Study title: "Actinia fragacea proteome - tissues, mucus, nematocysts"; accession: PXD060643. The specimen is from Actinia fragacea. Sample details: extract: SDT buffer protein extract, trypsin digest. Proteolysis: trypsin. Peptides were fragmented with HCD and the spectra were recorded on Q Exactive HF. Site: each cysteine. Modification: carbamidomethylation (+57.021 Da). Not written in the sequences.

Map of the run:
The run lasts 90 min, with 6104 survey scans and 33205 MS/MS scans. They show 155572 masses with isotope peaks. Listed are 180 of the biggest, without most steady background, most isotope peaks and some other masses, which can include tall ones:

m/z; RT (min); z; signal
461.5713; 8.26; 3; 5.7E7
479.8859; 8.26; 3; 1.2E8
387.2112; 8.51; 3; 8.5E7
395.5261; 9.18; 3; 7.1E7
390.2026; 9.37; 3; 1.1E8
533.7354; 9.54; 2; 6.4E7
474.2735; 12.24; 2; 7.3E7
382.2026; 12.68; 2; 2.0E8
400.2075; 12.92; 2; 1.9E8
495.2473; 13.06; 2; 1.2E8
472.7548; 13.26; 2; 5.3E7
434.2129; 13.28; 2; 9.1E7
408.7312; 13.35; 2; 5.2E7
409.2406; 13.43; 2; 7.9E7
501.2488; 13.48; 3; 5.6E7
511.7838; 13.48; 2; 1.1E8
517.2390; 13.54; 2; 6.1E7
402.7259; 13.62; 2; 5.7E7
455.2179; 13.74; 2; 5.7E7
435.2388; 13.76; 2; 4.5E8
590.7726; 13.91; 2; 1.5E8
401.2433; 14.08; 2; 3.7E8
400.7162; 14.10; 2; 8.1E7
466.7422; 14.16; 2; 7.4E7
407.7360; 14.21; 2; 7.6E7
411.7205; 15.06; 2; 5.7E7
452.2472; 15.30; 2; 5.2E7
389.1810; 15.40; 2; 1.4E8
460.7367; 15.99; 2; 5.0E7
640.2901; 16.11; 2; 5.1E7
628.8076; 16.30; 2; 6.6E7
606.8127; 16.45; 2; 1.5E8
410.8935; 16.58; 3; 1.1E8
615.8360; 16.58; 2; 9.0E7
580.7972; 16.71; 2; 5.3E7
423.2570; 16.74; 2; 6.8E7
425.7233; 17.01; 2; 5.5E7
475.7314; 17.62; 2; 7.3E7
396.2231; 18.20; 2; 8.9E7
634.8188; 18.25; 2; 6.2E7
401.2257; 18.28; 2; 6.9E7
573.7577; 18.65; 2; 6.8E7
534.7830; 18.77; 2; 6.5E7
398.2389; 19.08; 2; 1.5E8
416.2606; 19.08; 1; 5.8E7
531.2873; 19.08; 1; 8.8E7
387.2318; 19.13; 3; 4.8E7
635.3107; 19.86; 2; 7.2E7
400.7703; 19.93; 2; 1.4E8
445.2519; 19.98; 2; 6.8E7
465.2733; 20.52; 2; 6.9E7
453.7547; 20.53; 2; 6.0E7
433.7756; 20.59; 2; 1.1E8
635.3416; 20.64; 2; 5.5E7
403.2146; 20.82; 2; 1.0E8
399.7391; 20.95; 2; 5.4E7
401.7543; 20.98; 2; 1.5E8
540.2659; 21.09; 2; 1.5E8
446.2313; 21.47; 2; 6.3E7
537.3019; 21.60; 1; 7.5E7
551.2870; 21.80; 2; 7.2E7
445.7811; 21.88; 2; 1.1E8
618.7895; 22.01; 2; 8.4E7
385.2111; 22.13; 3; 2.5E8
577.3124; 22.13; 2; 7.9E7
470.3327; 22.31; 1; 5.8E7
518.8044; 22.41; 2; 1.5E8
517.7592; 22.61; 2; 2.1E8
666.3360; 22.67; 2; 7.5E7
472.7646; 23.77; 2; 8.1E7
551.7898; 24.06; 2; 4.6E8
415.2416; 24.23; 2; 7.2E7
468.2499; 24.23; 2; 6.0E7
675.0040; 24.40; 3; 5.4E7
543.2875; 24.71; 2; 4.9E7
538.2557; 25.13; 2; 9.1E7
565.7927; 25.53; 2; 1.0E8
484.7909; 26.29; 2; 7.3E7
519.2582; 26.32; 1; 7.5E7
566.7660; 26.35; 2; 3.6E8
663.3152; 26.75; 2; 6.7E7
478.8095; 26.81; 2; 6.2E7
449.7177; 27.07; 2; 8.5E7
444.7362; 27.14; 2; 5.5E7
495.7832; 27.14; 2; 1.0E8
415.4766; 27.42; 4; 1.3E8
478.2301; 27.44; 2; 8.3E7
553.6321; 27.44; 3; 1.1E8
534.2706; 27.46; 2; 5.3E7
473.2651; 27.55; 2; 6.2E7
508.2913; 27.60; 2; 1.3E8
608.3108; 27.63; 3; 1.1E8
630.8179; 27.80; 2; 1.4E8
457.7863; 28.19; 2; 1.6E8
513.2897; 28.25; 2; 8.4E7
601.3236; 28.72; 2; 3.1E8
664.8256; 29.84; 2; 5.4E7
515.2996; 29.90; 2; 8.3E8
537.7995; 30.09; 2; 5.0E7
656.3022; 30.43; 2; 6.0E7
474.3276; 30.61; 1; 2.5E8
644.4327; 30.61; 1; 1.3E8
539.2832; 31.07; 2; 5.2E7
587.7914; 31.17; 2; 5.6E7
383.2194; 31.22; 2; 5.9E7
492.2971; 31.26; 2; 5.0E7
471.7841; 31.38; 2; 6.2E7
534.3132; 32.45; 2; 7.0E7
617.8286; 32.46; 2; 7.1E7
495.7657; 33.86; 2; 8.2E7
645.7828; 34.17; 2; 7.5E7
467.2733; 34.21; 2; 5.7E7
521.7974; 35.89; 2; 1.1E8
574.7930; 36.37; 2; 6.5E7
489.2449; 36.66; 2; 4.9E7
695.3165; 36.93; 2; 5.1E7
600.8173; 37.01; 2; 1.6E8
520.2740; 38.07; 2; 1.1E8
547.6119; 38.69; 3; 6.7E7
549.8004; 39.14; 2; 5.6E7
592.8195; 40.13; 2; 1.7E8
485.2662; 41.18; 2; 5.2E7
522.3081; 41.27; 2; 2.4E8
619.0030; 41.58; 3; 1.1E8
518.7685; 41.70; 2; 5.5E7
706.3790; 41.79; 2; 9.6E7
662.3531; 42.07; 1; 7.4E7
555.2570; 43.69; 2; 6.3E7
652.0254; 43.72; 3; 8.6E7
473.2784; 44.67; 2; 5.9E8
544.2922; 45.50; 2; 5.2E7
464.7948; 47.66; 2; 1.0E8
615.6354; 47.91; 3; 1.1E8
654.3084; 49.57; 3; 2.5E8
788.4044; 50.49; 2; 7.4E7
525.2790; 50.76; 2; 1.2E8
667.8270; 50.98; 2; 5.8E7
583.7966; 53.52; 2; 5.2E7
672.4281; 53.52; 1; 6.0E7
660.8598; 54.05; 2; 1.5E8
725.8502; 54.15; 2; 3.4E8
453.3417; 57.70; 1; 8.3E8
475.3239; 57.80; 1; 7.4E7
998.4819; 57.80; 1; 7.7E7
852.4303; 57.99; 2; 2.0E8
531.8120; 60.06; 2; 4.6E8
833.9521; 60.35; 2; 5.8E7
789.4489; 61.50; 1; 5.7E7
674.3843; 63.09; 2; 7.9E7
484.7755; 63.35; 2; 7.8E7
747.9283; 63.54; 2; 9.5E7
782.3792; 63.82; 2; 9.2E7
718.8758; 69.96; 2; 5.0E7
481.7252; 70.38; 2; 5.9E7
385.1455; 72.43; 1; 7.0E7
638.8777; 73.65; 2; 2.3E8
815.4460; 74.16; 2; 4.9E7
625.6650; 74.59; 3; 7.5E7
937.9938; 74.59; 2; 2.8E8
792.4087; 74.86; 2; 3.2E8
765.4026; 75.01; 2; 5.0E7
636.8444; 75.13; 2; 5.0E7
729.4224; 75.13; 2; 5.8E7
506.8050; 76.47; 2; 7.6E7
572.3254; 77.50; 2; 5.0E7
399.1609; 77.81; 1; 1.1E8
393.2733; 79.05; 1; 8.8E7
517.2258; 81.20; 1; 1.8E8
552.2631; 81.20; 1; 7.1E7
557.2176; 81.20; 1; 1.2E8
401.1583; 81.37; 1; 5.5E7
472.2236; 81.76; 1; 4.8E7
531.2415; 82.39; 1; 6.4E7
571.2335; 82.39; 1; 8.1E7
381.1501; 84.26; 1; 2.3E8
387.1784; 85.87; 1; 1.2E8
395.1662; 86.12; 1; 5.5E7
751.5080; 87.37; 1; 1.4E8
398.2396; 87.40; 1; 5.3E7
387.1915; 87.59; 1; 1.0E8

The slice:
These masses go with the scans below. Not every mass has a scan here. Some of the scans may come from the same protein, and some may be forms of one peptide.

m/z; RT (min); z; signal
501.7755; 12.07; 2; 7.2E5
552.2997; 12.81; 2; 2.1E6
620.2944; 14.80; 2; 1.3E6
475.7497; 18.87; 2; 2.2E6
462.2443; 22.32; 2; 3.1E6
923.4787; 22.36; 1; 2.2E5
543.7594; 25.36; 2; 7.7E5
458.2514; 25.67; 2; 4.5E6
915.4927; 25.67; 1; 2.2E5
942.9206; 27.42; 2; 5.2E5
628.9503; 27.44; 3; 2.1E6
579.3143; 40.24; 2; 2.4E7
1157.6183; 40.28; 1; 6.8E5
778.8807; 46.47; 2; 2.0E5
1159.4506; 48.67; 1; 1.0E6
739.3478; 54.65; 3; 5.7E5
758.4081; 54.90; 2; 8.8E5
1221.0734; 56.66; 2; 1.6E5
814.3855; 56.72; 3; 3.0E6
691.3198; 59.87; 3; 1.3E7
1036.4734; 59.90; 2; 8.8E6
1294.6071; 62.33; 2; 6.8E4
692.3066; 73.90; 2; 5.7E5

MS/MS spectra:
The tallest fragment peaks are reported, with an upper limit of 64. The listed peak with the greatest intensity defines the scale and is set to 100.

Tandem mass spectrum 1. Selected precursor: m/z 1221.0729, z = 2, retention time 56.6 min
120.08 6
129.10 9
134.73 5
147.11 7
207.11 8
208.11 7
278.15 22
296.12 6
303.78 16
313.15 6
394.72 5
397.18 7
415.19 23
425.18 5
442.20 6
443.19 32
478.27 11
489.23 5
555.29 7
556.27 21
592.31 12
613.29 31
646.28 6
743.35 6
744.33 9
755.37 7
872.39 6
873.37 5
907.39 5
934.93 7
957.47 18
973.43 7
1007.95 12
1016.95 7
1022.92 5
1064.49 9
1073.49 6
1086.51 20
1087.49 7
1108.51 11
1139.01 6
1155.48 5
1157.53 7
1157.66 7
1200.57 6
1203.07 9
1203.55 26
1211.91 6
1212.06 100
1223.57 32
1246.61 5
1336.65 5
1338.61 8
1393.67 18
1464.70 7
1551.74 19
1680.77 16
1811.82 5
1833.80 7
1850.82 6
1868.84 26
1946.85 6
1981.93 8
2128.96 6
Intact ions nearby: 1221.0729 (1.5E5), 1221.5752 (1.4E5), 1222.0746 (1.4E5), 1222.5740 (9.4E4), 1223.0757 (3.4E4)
Marked peaks: 120.08 = F immonium, 129.10 = y1-H2O, 147.11 = y1, 208.11 = b2-H2O, 278.15 = y2, 296.12 = b3-NH3, 313.15 = b3, 442.20 = b4-H2O, 443.19 = b4-NH3, 478.27 = y4, 555.29 = b5-H2O, 556.27 = b5-NH3, 592.31 = y5, 613.29 = b6-NH3, 743.35 = b7-H2O, 744.33 = b7-NH3, 755.37 = y6, 872.39 = b8-H2O, 873.37 = b8-NH3, 934.93 = y17^2+, 957.47 = y8, 973.43 = b18-H2O^2+, 1016.95 = b19-H2O^2+, 1073.49 = b20-H2O^2+, 1086.51 = y9, 1087.49 = b11-H2O, 1108.51 = y20^2+, 1139.01 = b21-H2O^2+, 1200.57 = b12-H2O, 1212.06 = precursor-H2O^2+, 1223.57 = y10, 1336.65 = y11, 1338.61 = b13-NH3, 1393.67 = y12, 1464.70 = y13, 1551.74 = y14, 1680.77 = y15, 1811.82 = y16, 1850.82 = y17-H2O, 1868.84 = y17, 1946.85 = b18-NH3, 1981.93 = y18, 2128.96 = y19
Peptide call: QPSFLGMESAGIHETTYNSIMK
Confidence: 0.99
Protein: Actin, cytoplasmic-like (LOC116305986, A0A6P8IXP3, Actinia tenebrosa)

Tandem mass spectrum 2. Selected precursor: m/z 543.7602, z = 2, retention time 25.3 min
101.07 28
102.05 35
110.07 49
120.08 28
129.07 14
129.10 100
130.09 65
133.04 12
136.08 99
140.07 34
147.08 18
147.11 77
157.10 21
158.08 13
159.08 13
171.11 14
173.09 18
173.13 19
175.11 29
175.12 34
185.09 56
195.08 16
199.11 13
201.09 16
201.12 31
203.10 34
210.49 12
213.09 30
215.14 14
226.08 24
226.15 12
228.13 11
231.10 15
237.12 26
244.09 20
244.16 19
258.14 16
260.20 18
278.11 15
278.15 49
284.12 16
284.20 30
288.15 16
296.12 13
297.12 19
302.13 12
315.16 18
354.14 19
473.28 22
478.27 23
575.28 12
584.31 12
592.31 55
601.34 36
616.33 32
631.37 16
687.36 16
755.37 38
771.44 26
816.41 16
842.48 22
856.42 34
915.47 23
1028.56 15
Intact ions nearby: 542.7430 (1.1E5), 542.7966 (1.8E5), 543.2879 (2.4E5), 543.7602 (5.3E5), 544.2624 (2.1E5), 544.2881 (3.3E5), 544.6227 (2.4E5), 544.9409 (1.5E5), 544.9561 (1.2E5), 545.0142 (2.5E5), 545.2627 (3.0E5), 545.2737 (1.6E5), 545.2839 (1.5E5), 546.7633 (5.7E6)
Relative to scan 1, this peptide measures about 1354.63 Da lighter. Shared peaks include that scan's y1, y2, y4, y5 and y6.
Marked peaks: 102.05 = a1, 129.10 = y1-H2O, 130.09 = y1-NH3, 136.08 = Y immonium, 147.11 = y1, 203.10 = a2, 213.09 = b2-H2O, 231.10 = b2, 278.15 = y2, 315.16 = internal NSI, 478.27 = y4, 575.28 = y5-NH3, 592.31 = y5, 755.37 = y6, 856.42 = y7
Peptide call: ETTYNSIMK
Confidence: 0.99
Protein: Actin, cytoplasmic-like (LOC116305986, A0A6P8IXP3, Actinia tenebrosa)

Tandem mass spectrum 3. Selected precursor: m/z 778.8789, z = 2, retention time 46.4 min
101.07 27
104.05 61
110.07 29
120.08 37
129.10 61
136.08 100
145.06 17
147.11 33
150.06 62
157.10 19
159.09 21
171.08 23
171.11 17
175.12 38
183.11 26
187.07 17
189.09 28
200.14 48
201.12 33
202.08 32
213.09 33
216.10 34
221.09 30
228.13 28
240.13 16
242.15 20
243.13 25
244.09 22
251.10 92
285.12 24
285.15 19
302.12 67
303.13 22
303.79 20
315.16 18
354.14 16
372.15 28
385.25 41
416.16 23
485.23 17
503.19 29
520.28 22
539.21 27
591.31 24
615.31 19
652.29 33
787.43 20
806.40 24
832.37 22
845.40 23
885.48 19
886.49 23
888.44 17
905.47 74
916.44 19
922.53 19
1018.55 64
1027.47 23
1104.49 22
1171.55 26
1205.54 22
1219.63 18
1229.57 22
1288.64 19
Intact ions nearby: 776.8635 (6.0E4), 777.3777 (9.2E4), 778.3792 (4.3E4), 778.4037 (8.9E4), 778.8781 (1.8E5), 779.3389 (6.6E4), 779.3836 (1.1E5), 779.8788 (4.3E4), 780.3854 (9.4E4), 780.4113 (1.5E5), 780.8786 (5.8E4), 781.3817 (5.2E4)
Marked peaks: 104.05 = M immonium, 136.08 = Y immonium, 150.06 = y1, 202.08 = internal SGG, 251.10 = y2, 303.13 = internal GGST, 315.16 = internal NTV, 520.28 = b4, 539.21 = y6, 591.31 = b5, 652.29 = y7, 806.40 = b7, 888.44 = b8-NH3, 905.47 = b8, 1018.55 = b9, 1219.63 = b12, 1288.64 = b13-H2O
Peptide call: KDLYANTVLSGGSTM
Confidence: 0.99
Protein: Actin, cytoplasmic-like (LOC116305986, A0A6P8IXP3, Actinia tenebrosa)

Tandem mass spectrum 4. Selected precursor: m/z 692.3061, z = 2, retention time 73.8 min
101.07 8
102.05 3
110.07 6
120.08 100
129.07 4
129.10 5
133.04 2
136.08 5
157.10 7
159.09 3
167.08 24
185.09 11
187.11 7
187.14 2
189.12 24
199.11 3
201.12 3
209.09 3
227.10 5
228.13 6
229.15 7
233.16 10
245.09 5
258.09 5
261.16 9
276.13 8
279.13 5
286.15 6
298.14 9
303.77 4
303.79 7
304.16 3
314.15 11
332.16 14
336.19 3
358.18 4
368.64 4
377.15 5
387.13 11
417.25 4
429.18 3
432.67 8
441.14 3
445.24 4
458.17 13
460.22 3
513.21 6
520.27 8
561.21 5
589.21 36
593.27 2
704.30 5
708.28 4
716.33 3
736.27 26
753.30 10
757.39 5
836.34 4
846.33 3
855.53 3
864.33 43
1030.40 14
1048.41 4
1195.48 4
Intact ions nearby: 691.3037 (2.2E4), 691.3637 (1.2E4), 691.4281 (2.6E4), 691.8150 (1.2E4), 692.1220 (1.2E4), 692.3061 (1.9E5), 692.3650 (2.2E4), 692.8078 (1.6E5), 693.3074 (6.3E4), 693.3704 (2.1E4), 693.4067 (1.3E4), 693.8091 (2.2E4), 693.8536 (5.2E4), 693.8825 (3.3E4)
Marked peaks: 101.07 = Q immonium, 102.05 = E immonium, 120.08 = F immonium, 133.04 = a1, 157.10 = internal PS-CO, 167.08 = internal PS-H2O, 185.09 = internal PS, 189.12 = y2, 199.11 = internal PE-CO, 209.09 = internal PE-H2O, 227.10 = internal PE, 233.16 = internal FL-CO, 258.09 = b2, 261.16 = internal FL, 276.13 = internal FQ, 298.14 = internal PEA, 314.15 = internal PSF-H2O, 332.16 = internal PSF, 336.19 = y3, 387.13 = b3, 429.18 = internal PEAM, 445.24 = internal PSFL, 458.17 = b4, 460.22 = internal FQPS, 520.27 = y5, 561.21 = a5, 589.21 = b5, 704.30 = internal PEAMFQ, 708.28 = a6, 736.27 = b6, 836.34 = a7, 846.33 = b7-H2O, 864.33 = b7, 1030.40 = b9-H2O, 1048.41 = b9, 1195.48 = b10
Peptide call: CPEAMFQPSFLG
Confidence: 0.99
Protein: Actin, cytoplasmic-like (LOC116305986, A0A6P8IXP3, Actinia tenebrosa)

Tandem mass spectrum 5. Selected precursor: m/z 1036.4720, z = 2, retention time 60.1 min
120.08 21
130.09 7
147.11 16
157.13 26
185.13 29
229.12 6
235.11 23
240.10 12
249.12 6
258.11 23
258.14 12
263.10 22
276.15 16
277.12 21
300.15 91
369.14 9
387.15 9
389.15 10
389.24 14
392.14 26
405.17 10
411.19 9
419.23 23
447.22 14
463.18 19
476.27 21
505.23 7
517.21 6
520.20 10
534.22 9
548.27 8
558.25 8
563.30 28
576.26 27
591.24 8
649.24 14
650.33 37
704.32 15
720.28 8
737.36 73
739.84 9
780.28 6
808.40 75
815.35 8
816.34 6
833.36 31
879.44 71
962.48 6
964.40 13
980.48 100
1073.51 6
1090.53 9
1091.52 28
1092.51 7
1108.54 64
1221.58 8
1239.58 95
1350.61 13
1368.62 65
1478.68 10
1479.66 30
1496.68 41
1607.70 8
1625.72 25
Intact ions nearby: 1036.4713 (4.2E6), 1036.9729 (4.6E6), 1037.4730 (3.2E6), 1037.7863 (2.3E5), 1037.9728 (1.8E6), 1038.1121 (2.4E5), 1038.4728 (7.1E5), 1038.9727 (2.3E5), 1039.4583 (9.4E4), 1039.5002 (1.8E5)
Marked peaks: 120.08 = F immonium, 130.09 = y1-NH3, 147.11 = y1, 157.13 = a2, 185.13 = b2, 229.12 = internal LD, 235.11 = internal DF-CO, 240.10 = internal EQ-H2O, 249.12 = internal FE-CO, 258.11 = internal EQ, 258.14 = y2-H2O, 263.10 = internal DF, 276.15 = y2, 277.12 = internal FE, 300.15 = b3, 369.14 = internal EQE-H2O, 387.15 = internal EQE, 389.15 = internal QEM, 389.24 = y3, 392.14 = internal DFE, 405.17 = internal FEQ, 419.23 = a4, 447.22 = b4, 476.27 = y4, 505.23 = internal LDFE, 517.21 = internal QEMQ, 520.20 = internal DFEQ, 534.22 = internal FEQE, 548.27 = a5, 558.25 = b5-H2O, 563.30 = y5, 576.26 = b5, 650.33 = y6, 704.32 = b6, 737.36 = y7, 739.84 = y14-H2O^2+, 808.40 = y8, 815.35 = b7-H2O, 816.34 = b7-NH3, 833.36 = b7, 879.44 = y9, 962.48 = y10-H2O, 964.40 = b8, 980.48 = y10, 1090.53 = y11-H2O, 1091.52 = y11-NH3, 1108.54 = y11, 1221.58 = y12-H2O, 1239.58 = y12, 1350.61 = y13-H2O, 1368.62 = y13, 1478.68 = y14-H2O, 1479.66 = y14-NH3, 1496.68 = y14, 1607.70 = y15-H2O, 1625.72 = y15
Peptide call: ALDFEQEMQTAASSSSLEK
Confidence: 0.99
Protein: Actin, cytoplasmic-like (LOC116305986, A0A6P8IXP3, Actinia tenebrosa)

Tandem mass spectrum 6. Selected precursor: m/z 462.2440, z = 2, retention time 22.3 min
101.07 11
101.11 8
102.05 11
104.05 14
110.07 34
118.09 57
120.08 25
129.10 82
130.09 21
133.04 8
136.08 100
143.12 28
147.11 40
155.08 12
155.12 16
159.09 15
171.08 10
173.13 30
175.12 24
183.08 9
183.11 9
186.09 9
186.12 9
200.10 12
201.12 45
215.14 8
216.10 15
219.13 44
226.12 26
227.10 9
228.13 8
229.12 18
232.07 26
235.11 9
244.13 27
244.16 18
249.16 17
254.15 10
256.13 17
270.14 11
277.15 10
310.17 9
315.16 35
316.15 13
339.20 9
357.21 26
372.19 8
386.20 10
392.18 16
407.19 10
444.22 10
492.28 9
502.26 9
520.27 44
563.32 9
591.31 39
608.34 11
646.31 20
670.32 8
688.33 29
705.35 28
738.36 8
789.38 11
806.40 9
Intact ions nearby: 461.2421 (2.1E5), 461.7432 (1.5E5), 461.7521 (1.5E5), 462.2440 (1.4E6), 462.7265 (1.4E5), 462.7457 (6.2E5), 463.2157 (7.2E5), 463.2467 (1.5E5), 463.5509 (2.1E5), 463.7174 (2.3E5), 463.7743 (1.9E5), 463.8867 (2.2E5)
Relative to scan 3, this peptide measures about 633.27 Da lighter. Shared peaks include that scan's b4, b5 and b7.
Marked peaks: 101.11 = a1, 118.09 = y1, 136.08 = Y immonium, 186.09 = internal AN, 201.12 = y2-H2O, 216.10 = internal NT, 219.13 = y2, 226.12 = b2-H2O, 227.10 = b2-NH3, 229.12 = internal DL, 235.11 = internal YA, 244.13 = b2, 249.16 = internal LY-CO, 277.15 = internal LY, 315.16 = y3-H2O, 316.15 = y3-NH3, 339.20 = b3-H2O, 357.21 = b3, 386.20 = y4-H2O, 392.18 = internal DLY, 492.28 = a4, 502.26 = b4-H2O, 520.27 = b4, 563.32 = a5, 591.31 = b5, 688.33 = b6-NH3, 705.35 = b6, 789.38 = b7-NH3, 806.40 = b7
Peptide call: KDLYANTV
Confidence: 0.99
Protein: Actin, cytoplasmic-like (LOC116305986, A0A6P8IXP3, Actinia tenebrosa)

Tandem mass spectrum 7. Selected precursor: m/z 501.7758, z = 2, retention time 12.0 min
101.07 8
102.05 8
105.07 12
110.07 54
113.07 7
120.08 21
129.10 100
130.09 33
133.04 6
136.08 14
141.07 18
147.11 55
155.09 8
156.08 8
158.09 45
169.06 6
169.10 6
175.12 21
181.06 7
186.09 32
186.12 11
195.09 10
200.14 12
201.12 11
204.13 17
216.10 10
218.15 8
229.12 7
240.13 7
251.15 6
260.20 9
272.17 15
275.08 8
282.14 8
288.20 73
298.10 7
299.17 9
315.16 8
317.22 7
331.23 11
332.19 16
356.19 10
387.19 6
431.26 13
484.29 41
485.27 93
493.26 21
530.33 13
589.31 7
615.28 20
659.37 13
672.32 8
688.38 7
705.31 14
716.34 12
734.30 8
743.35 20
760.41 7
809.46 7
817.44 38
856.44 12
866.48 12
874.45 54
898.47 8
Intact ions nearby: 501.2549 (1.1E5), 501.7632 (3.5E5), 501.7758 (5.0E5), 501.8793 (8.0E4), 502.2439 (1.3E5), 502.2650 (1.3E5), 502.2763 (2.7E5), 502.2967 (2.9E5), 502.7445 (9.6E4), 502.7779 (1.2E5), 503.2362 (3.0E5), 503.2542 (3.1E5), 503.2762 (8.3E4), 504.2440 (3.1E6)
Marked peaks: 102.05 = E immonium, 129.10 = y1-H2O, 130.09 = y1-NH3, 147.11 = y1, 169.10 = b2-NH3, 186.12 = b2, 260.20 = y2, 315.16 = b3, 331.23 = y3, 493.26 = precursor-NH3^2+, 589.31 = y5, 672.32 = b6, 688.38 = y6, 743.35 = b7, 856.44 = b8, 874.45 = y8
Peptide call: KGEVEEALK
Confidence: 0.99
Protein: Protein HTATIP2 (LOC116294706, A0A6P8HP99, Actinia tenebrosa)

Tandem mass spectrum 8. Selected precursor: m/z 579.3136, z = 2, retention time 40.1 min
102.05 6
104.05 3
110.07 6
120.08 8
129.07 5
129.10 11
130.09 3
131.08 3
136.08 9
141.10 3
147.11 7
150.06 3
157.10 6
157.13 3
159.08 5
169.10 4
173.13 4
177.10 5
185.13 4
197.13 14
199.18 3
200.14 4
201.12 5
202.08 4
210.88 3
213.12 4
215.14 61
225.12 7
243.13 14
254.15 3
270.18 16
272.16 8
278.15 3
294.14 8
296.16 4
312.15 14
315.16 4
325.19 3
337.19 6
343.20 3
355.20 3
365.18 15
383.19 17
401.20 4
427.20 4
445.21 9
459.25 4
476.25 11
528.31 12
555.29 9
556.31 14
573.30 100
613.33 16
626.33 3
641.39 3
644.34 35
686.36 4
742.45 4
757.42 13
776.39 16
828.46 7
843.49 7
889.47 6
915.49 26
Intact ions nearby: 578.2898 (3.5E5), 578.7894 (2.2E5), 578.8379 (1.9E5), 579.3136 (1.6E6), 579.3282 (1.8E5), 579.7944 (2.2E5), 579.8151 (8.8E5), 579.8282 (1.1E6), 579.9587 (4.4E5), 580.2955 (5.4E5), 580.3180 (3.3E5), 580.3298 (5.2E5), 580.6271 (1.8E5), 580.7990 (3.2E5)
Marked peaks: 102.05 = a1, 104.05 = M immonium, 129.10 = y1-H2O, 130.09 = y1-NH3, 131.08 = internal SA-CO, 141.10 = internal AP-CO, 147.11 = y1, 157.13 = internal AL-CO, 159.08 = internal SA, 169.10 = internal AP, 173.13 = internal IS-CO, 185.13 = internal AL, 201.12 = internal IS, 215.14 = a2, 225.12 = b2-H2O, 243.13 = b2, 254.15 = internal ISA-H2O, 272.16 = internal ISA, 278.15 = y2, 296.16 = internal PPT, 312.15 = b3-H2O, 343.20 = internal SALA, 383.19 = b4-H2O, 401.20 = b4, 427.20 = internal PPTM, 476.25 = y4, 555.29 = y5-H2O, 573.30 = y5, 626.33 = y6-H2O, 644.34 = y6, 757.42 = y7, 828.46 = y8, 915.49 = y9
Peptide call: EISALAPPTMK
Confidence: 0.99
Protein: Actin, cytoplasmic-like (LOC116305986, A0A6P8IXP3, Actinia tenebrosa)
Likely interfering peptide: NSLTTLPLGGGK, 2+, precursor 579.33. Ions: 202.08 = b2, 315.16 = b3, 528.31 = y6, 641.39 = y7, 742.45 = y8, 843.49 = y9

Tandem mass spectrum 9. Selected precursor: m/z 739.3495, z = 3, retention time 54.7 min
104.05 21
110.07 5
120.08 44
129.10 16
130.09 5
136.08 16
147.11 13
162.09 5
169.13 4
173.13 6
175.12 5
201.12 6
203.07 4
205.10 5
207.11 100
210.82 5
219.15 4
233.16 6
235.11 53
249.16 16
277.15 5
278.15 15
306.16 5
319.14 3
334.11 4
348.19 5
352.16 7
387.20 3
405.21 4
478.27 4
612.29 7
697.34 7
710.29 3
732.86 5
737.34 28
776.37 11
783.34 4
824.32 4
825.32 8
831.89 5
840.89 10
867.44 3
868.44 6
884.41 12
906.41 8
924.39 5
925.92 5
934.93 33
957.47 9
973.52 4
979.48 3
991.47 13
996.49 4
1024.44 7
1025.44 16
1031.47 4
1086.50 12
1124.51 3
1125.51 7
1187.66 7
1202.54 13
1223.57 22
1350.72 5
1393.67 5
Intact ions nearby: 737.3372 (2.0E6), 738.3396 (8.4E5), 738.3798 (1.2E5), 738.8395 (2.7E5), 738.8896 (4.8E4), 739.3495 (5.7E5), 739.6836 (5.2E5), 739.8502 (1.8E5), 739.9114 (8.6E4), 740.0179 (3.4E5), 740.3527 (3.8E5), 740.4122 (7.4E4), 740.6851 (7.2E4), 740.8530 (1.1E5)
Compared with scan 1, this peptide measures about 225.10 Da lighter. Shared peaks include that scan's y1, y2, y4, y8, y9, y10, y12 and y17^2+.
Marked peaks: 104.05 = M immonium, 110.07 = H immonium, 120.08 = F immonium, 129.10 = y1-H2O, 130.09 = y1-NH3, 136.08 = Y immonium, 147.11 = y1, 173.13 = internal SI-CO, 201.12 = internal SI, 207.11 = a2, 235.11 = b2, 278.15 = y2, 348.19 = b3, 387.20 = b4-H2O, 405.21 = b4, 478.27 = y4, 612.29 = y10^2+, 697.34 = y12^2+, 732.86 = y13^2+, 776.37 = y14^2+, 831.89 = y15-H2O^2+, 840.89 = y15^2+, 906.41 = y16^2+, 925.92 = y17-H2O^2+, 934.93 = y17^2+, 957.47 = y8, 991.47 = y18^2+, 1086.50 = y9, 1223.57 = y10, 1393.67 = y12
Peptide call: SFLGMESAGIHETTYNSIMK
Confidence: 0.99
Protein: Actin, cytoplasmic-like (LOC116305986, A0A6P8IXP3, Actinia tenebrosa)

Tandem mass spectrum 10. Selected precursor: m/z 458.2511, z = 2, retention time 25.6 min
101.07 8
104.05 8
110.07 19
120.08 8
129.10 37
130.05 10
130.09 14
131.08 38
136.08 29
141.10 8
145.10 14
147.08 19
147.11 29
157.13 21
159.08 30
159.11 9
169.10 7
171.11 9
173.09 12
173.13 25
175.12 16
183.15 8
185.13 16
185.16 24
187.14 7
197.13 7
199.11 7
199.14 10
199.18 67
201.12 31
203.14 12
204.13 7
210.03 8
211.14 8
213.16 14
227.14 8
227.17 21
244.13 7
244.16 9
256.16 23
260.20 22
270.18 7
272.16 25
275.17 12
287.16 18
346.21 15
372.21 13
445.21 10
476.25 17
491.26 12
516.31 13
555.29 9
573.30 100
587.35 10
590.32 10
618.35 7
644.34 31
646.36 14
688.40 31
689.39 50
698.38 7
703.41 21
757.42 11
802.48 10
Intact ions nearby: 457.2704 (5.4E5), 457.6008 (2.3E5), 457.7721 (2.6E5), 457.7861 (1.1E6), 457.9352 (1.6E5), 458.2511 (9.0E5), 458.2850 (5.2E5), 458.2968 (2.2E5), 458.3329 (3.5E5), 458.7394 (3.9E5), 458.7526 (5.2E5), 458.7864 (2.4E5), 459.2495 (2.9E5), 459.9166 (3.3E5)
Relative to scan 8, this peptide measures about 242.12 Da lighter. Shared peaks include that scan's y1, y4, y5, y6 and y7. Shifted by that mass: scan 8's b4 to 159.08 (b2 here).
Marked peaks: 104.05 = M immonium, 129.10 = y1-H2O, 130.09 = y1-NH3, 131.08 = a2, 147.11 = y1, 159.08 = b2, 244.16 = a3, 256.16 = internal ALA, 272.16 = b3, 287.16 = y5^2+, 476.25 = y4, 555.29 = y5-H2O, 573.30 = y5, 644.34 = y6, 757.42 = y7
Peptide call: SALAPPTMK
Confidence: 0.99
Protein: Actin, cytoplasmic-like (LOC116305986, A0A6P8IXP3, Actinia tenebrosa)

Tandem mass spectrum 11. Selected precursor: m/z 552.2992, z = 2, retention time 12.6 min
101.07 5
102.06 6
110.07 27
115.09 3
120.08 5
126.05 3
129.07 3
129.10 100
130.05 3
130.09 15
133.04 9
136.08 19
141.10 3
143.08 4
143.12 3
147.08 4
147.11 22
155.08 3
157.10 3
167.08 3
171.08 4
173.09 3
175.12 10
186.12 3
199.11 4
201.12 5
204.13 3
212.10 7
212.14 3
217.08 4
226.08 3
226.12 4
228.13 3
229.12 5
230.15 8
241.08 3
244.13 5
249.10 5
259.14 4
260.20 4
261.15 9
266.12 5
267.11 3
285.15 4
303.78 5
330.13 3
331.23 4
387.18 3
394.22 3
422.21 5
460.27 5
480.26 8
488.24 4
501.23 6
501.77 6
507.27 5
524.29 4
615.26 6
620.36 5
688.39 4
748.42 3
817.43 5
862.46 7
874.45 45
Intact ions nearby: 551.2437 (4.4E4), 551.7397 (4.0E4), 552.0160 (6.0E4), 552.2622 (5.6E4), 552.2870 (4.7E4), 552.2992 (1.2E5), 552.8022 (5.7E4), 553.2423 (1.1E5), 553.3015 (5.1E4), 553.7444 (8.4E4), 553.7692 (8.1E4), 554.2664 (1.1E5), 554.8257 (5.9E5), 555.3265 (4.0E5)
Relative to scan 7, this peptide measures about 101.05 Da heavier. The peaks in common include that scan's y1, y2, y3, y6 and y8.
Marked peaks: 102.06 = E immonium, 129.10 = y1-H2O, 130.09 = y1-NH3, 147.11 = y1, 212.14 = b2-H2O, 230.15 = b2, 260.20 = y2, 330.13 = internal EEA, 331.23 = y3, 387.18 = b7^2+, 460.27 = y4, 501.77 = y9^2+, 688.39 = y6, 817.43 = y7, 874.45 = y8
Peptide call: TKGEVEEALK
Confidence: 0.99
Protein: Protein HTATIP2 (LOC116294706, A0A6P8HP99, Actinia tenebrosa)

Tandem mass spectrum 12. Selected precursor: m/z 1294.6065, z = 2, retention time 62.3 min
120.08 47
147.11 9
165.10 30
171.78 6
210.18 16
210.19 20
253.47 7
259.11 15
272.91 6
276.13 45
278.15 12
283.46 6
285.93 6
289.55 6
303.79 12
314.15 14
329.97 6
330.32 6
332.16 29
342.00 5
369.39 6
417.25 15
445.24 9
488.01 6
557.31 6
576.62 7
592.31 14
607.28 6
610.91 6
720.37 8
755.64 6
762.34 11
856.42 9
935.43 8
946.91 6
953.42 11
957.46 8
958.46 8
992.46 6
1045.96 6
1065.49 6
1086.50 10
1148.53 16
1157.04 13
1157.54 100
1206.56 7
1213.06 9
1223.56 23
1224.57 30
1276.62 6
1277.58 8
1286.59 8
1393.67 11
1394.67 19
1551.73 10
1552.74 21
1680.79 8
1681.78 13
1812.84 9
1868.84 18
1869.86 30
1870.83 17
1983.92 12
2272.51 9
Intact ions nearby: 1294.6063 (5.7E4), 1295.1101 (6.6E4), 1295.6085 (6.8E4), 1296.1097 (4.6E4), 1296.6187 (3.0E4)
Compared with scan 1, the neutral mass is about 147.07 Da heavier. The peaks in common include that scan's y5, y8, y9, y10, y12, y14, y15 and y17.
Marked peaks: 120.08 = F immonium, 147.11 = y1, 259.11 = b2-NH3, 276.13 = b2, 278.15 = y2, 314.15 = internal PSF-H2O, 332.16 = internal PSF, 445.24 = internal PSFL, 592.31 = y5, 607.28 = b5, 720.37 = b6, 856.42 = y7, 957.46 = y8, 958.46 = y8 iso1, 1086.50 = y9, 1148.53 = y21-NH3^2+, 1157.04 = y21^2+, 1206.56 = y10-NH3, 1213.06 = b22-NH3^2+, 1223.56 = y10, 1224.57 = y10 iso1, 1393.67 = y12, 1394.67 = y12 iso1, 1551.73 = y14, 1680.79 = y15, 1681.78 = y15 iso1, 1868.84 = y17
Peptide call: FQPSFLGMESAGIHETTYNSIMK
Confidence: 0.99
Protein: Actin, cytoplasmic-like (LOC116305986, A0A6P8IXP3, Actinia tenebrosa)

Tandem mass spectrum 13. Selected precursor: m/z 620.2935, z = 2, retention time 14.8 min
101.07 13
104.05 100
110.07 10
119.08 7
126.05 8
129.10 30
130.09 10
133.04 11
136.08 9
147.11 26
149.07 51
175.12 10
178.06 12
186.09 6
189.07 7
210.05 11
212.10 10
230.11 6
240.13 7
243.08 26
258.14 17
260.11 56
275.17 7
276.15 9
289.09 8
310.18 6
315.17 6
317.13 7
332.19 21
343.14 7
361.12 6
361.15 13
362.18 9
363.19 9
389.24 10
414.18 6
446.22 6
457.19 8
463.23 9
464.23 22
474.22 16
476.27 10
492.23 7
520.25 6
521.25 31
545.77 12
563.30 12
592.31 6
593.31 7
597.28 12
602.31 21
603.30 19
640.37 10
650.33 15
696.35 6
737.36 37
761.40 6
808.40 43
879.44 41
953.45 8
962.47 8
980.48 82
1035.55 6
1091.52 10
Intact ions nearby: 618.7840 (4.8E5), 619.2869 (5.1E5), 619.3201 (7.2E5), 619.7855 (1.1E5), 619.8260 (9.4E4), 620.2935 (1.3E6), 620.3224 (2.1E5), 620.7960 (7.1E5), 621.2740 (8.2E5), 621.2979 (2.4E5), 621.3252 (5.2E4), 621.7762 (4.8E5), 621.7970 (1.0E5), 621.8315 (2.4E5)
Against scan 5, this peptide measures about 832.36 Da lighter. The peaks in common include scan 5's y3, y4, y5, y6, y7, y8, y9 and y10.
Marked peaks: 101.07 = Q immonium, 104.05 = M immonium, 129.10 = y1-H2O, 130.09 = y1-NH3, 147.11 = y1, 212.10 = internal QT-H2O, 230.11 = internal QT, 243.08 = b2-NH3, 258.14 = y2-H2O, 260.11 = b2, 276.15 = y2, 343.14 = b3-H2O, 361.15 = b3, 389.24 = y3, 414.18 = b4-H2O, 476.27 = y4, 545.77 = y11-H2O^2+, 563.30 = y5, 650.33 = y6, 737.36 = y7, 808.40 = y8, 879.44 = y9, 962.47 = y10-H2O, 980.48 = y10, 1091.52 = y11-NH3
Peptide call: MQTAASSSSLEK
Confidence: 0.99
Protein: Actin, cytoplasmic-like (LOC116305986, A0A6P8IXP3, Actinia tenebrosa)

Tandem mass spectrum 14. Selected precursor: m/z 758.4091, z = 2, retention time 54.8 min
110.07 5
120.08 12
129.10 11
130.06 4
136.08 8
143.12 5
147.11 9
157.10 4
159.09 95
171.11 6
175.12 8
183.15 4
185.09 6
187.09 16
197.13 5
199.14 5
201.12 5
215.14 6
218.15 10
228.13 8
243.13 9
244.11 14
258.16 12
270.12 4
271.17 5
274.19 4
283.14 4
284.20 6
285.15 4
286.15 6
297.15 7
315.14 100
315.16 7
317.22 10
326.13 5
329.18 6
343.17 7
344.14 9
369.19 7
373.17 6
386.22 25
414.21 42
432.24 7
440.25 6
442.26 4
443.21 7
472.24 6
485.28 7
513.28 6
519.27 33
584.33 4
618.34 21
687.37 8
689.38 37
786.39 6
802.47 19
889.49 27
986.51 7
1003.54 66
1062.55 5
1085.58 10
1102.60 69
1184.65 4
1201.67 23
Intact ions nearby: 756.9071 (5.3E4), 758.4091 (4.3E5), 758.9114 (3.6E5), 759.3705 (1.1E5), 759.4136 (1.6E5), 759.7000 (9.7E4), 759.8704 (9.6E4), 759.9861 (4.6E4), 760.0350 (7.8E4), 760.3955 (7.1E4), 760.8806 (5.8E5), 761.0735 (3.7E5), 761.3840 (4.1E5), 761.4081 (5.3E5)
Marked peaks: 129.10 = y1-H2O, 143.12 = internal AV-CO, 147.11 = y1, 159.09 = W immonium, 171.11 = internal AV, 199.14 = internal VV, 201.12 = y2-NH3, 218.15 = y2, 244.11 = internal GW, 258.16 = internal WV-CO, 284.20 = internal IAV, 286.15 = internal WV, 297.15 = internal NSI-H2O, 315.14 = b3, 315.16 = internal NSI, 317.22 = y3, 343.17 = internal GWV, 373.17 = internal AVSD, 386.22 = a4, 414.21 = b4, 432.24 = y4, 513.28 = b5, 519.27 = y5, 618.34 = y6, 689.38 = y7, 802.47 = y8, 889.49 = y9, 986.51 = y10-NH3, 1003.54 = y10, 1085.58 = y11-NH3, 1102.60 = y11, 1184.65 = y12-NH3, 1201.67 = y12
Peptide call: AGWVVNSIAVSDVAK
Confidence: 0.99
Protein: Protein HTATIP2 (LOC116294706, A0A6P8HP99, Actinia tenebrosa)

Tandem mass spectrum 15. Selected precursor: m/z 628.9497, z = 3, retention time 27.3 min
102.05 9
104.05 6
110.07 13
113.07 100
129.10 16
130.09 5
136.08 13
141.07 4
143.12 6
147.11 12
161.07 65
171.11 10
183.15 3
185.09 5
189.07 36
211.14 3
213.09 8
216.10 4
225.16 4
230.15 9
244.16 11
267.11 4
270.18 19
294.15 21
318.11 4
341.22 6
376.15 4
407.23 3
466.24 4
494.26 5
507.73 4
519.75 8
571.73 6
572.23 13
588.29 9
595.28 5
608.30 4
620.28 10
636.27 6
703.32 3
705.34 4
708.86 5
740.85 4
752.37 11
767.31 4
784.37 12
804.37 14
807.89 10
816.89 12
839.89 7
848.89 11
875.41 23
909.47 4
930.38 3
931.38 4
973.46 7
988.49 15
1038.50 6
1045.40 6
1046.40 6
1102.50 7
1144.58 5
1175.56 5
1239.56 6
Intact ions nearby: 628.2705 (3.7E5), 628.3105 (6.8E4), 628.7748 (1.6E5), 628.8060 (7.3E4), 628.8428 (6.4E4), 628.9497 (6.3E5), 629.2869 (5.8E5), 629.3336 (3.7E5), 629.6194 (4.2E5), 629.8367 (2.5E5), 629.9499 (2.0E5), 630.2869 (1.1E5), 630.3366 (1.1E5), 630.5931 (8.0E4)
Marked peaks: 102.05 = E immonium, 104.05 = M immonium, 110.07 = H immonium, 129.10 = y1-H2O, 130.09 = y1-NH3, 136.08 = Y immonium, 147.11 = y1, 161.07 = a2, 189.07 = b2, 216.10 = internal SAG, 230.15 = y2-CH4SO, 294.15 = y2, 318.11 = b3, 407.23 = y3, 494.26 = y4, 588.29 = y10-CH4SO^2+, 608.30 = y5, 620.28 = y10^2+, 705.34 = y12^2+, 708.86 = y13-CH4SO^2+, 740.85 = y13^2+, 752.37 = y14-CH4SO^2+, 784.37 = y14^2+, 816.89 = y15-CH4SO^2+, 839.89 = y15-H2O^2+, 848.89 = y15^2+, 973.46 = y8, 1038.50 = y9-CH4SO, 1102.50 = y9, 1175.56 = y10-CH4SO, 1239.56 = y10
Peptide call: GMESAGIHETTYNSIM[+15.9949]K
Confidence: 0.99
Protein: Actin, cytoplasmic-like (LOC116305986, A0A6P8IXP3, Actinia tenebrosa)

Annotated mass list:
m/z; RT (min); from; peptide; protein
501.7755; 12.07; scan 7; KGEVEEALK; Protein HTATIP2 (A0A6P8HP99)
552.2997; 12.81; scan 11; TKGEVEEALK; Protein HTATIP2 (A0A6P8HP99)
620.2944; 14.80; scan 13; MQTAASSSSLEK; Actin, cytoplasmic-like (A0A6P8IXP3)
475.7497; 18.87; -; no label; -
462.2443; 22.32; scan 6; KDLYANTV; Actin, cytoplasmic-like (A0A6P8IXP3)
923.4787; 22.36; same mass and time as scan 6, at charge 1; KDLYANTV; Actin, cytoplasmic-like (A0A6P8IXP3)
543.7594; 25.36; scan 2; ETTYNSIMK; Actin, cytoplasmic-like (A0A6P8IXP3)
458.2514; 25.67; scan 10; SALAPPTMK; Actin, cytoplasmic-like (A0A6P8IXP3)
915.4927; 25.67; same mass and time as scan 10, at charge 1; SALAPPTMK; Actin, cytoplasmic-like (A0A6P8IXP3)
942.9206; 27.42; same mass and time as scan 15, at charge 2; GMESAGIHETTYNSIM[+15.9949]K; Actin, cytoplasmic-like (A0A6P8IXP3)
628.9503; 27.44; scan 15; GMESAGIHETTYNSIM[+15.9949]K; Actin, cytoplasmic-like (A0A6P8IXP3)
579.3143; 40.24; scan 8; EISALAPPTMK; Actin, cytoplasmic-like (A0A6P8IXP3)
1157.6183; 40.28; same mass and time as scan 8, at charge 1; EISALAPPTMK; Actin, cytoplasmic-like (A0A6P8IXP3)
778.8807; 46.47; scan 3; KDLYANTVLSGGSTM; Actin, cytoplasmic-like (A0A6P8IXP3)
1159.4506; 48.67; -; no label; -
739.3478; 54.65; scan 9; SFLGMESAGIHETTYNSIMK; Actin, cytoplasmic-like (A0A6P8IXP3)
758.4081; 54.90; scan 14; AGWVVNSIAVSDVAK; Protein HTATIP2 (A0A6P8HP99)
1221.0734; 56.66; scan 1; QPSFLGMESAGIHETTYNSIMK; Actin, cytoplasmic-like (A0A6P8IXP3)
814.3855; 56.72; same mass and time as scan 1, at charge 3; QPSFLGMESAGIHETTYNSIMK; Actin, cytoplasmic-like (A0A6P8IXP3)
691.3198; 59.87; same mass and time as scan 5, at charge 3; ALDFEQEMQTAASSSSLEK; Actin, cytoplasmic-like (A0A6P8IXP3)
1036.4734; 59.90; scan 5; ALDFEQEMQTAASSSSLEK; Actin, cytoplasmic-like (A0A6P8IXP3)
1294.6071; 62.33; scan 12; FQPSFLGMESAGIHETTYNSIMK; Actin, cytoplasmic-like (A0A6P8IXP3)
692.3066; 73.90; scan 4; CPEAMFQPSFLG; Actin, cytoplasmic-like (A0A6P8IXP3)

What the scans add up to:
- Scans 1, 2, 3, 4, 5, 6, 8, 9, 10, 12, 13 and 15: 12 peptides of Actin, cytoplasmic-like (LOC116305986, A0A6P8IXP3, Actinia tenebrosa). These scans cover residues 221-239, 258-285, 292-306 and 317-327 of its 376 residues.
- Scans 7, 11 and 14: 3 peptides of Protein HTATIP2 (LOC116294706, A0A6P8HP99, Actinia tenebrosa). These scans cover residues 159-168 and 196-210 of its 245 residues.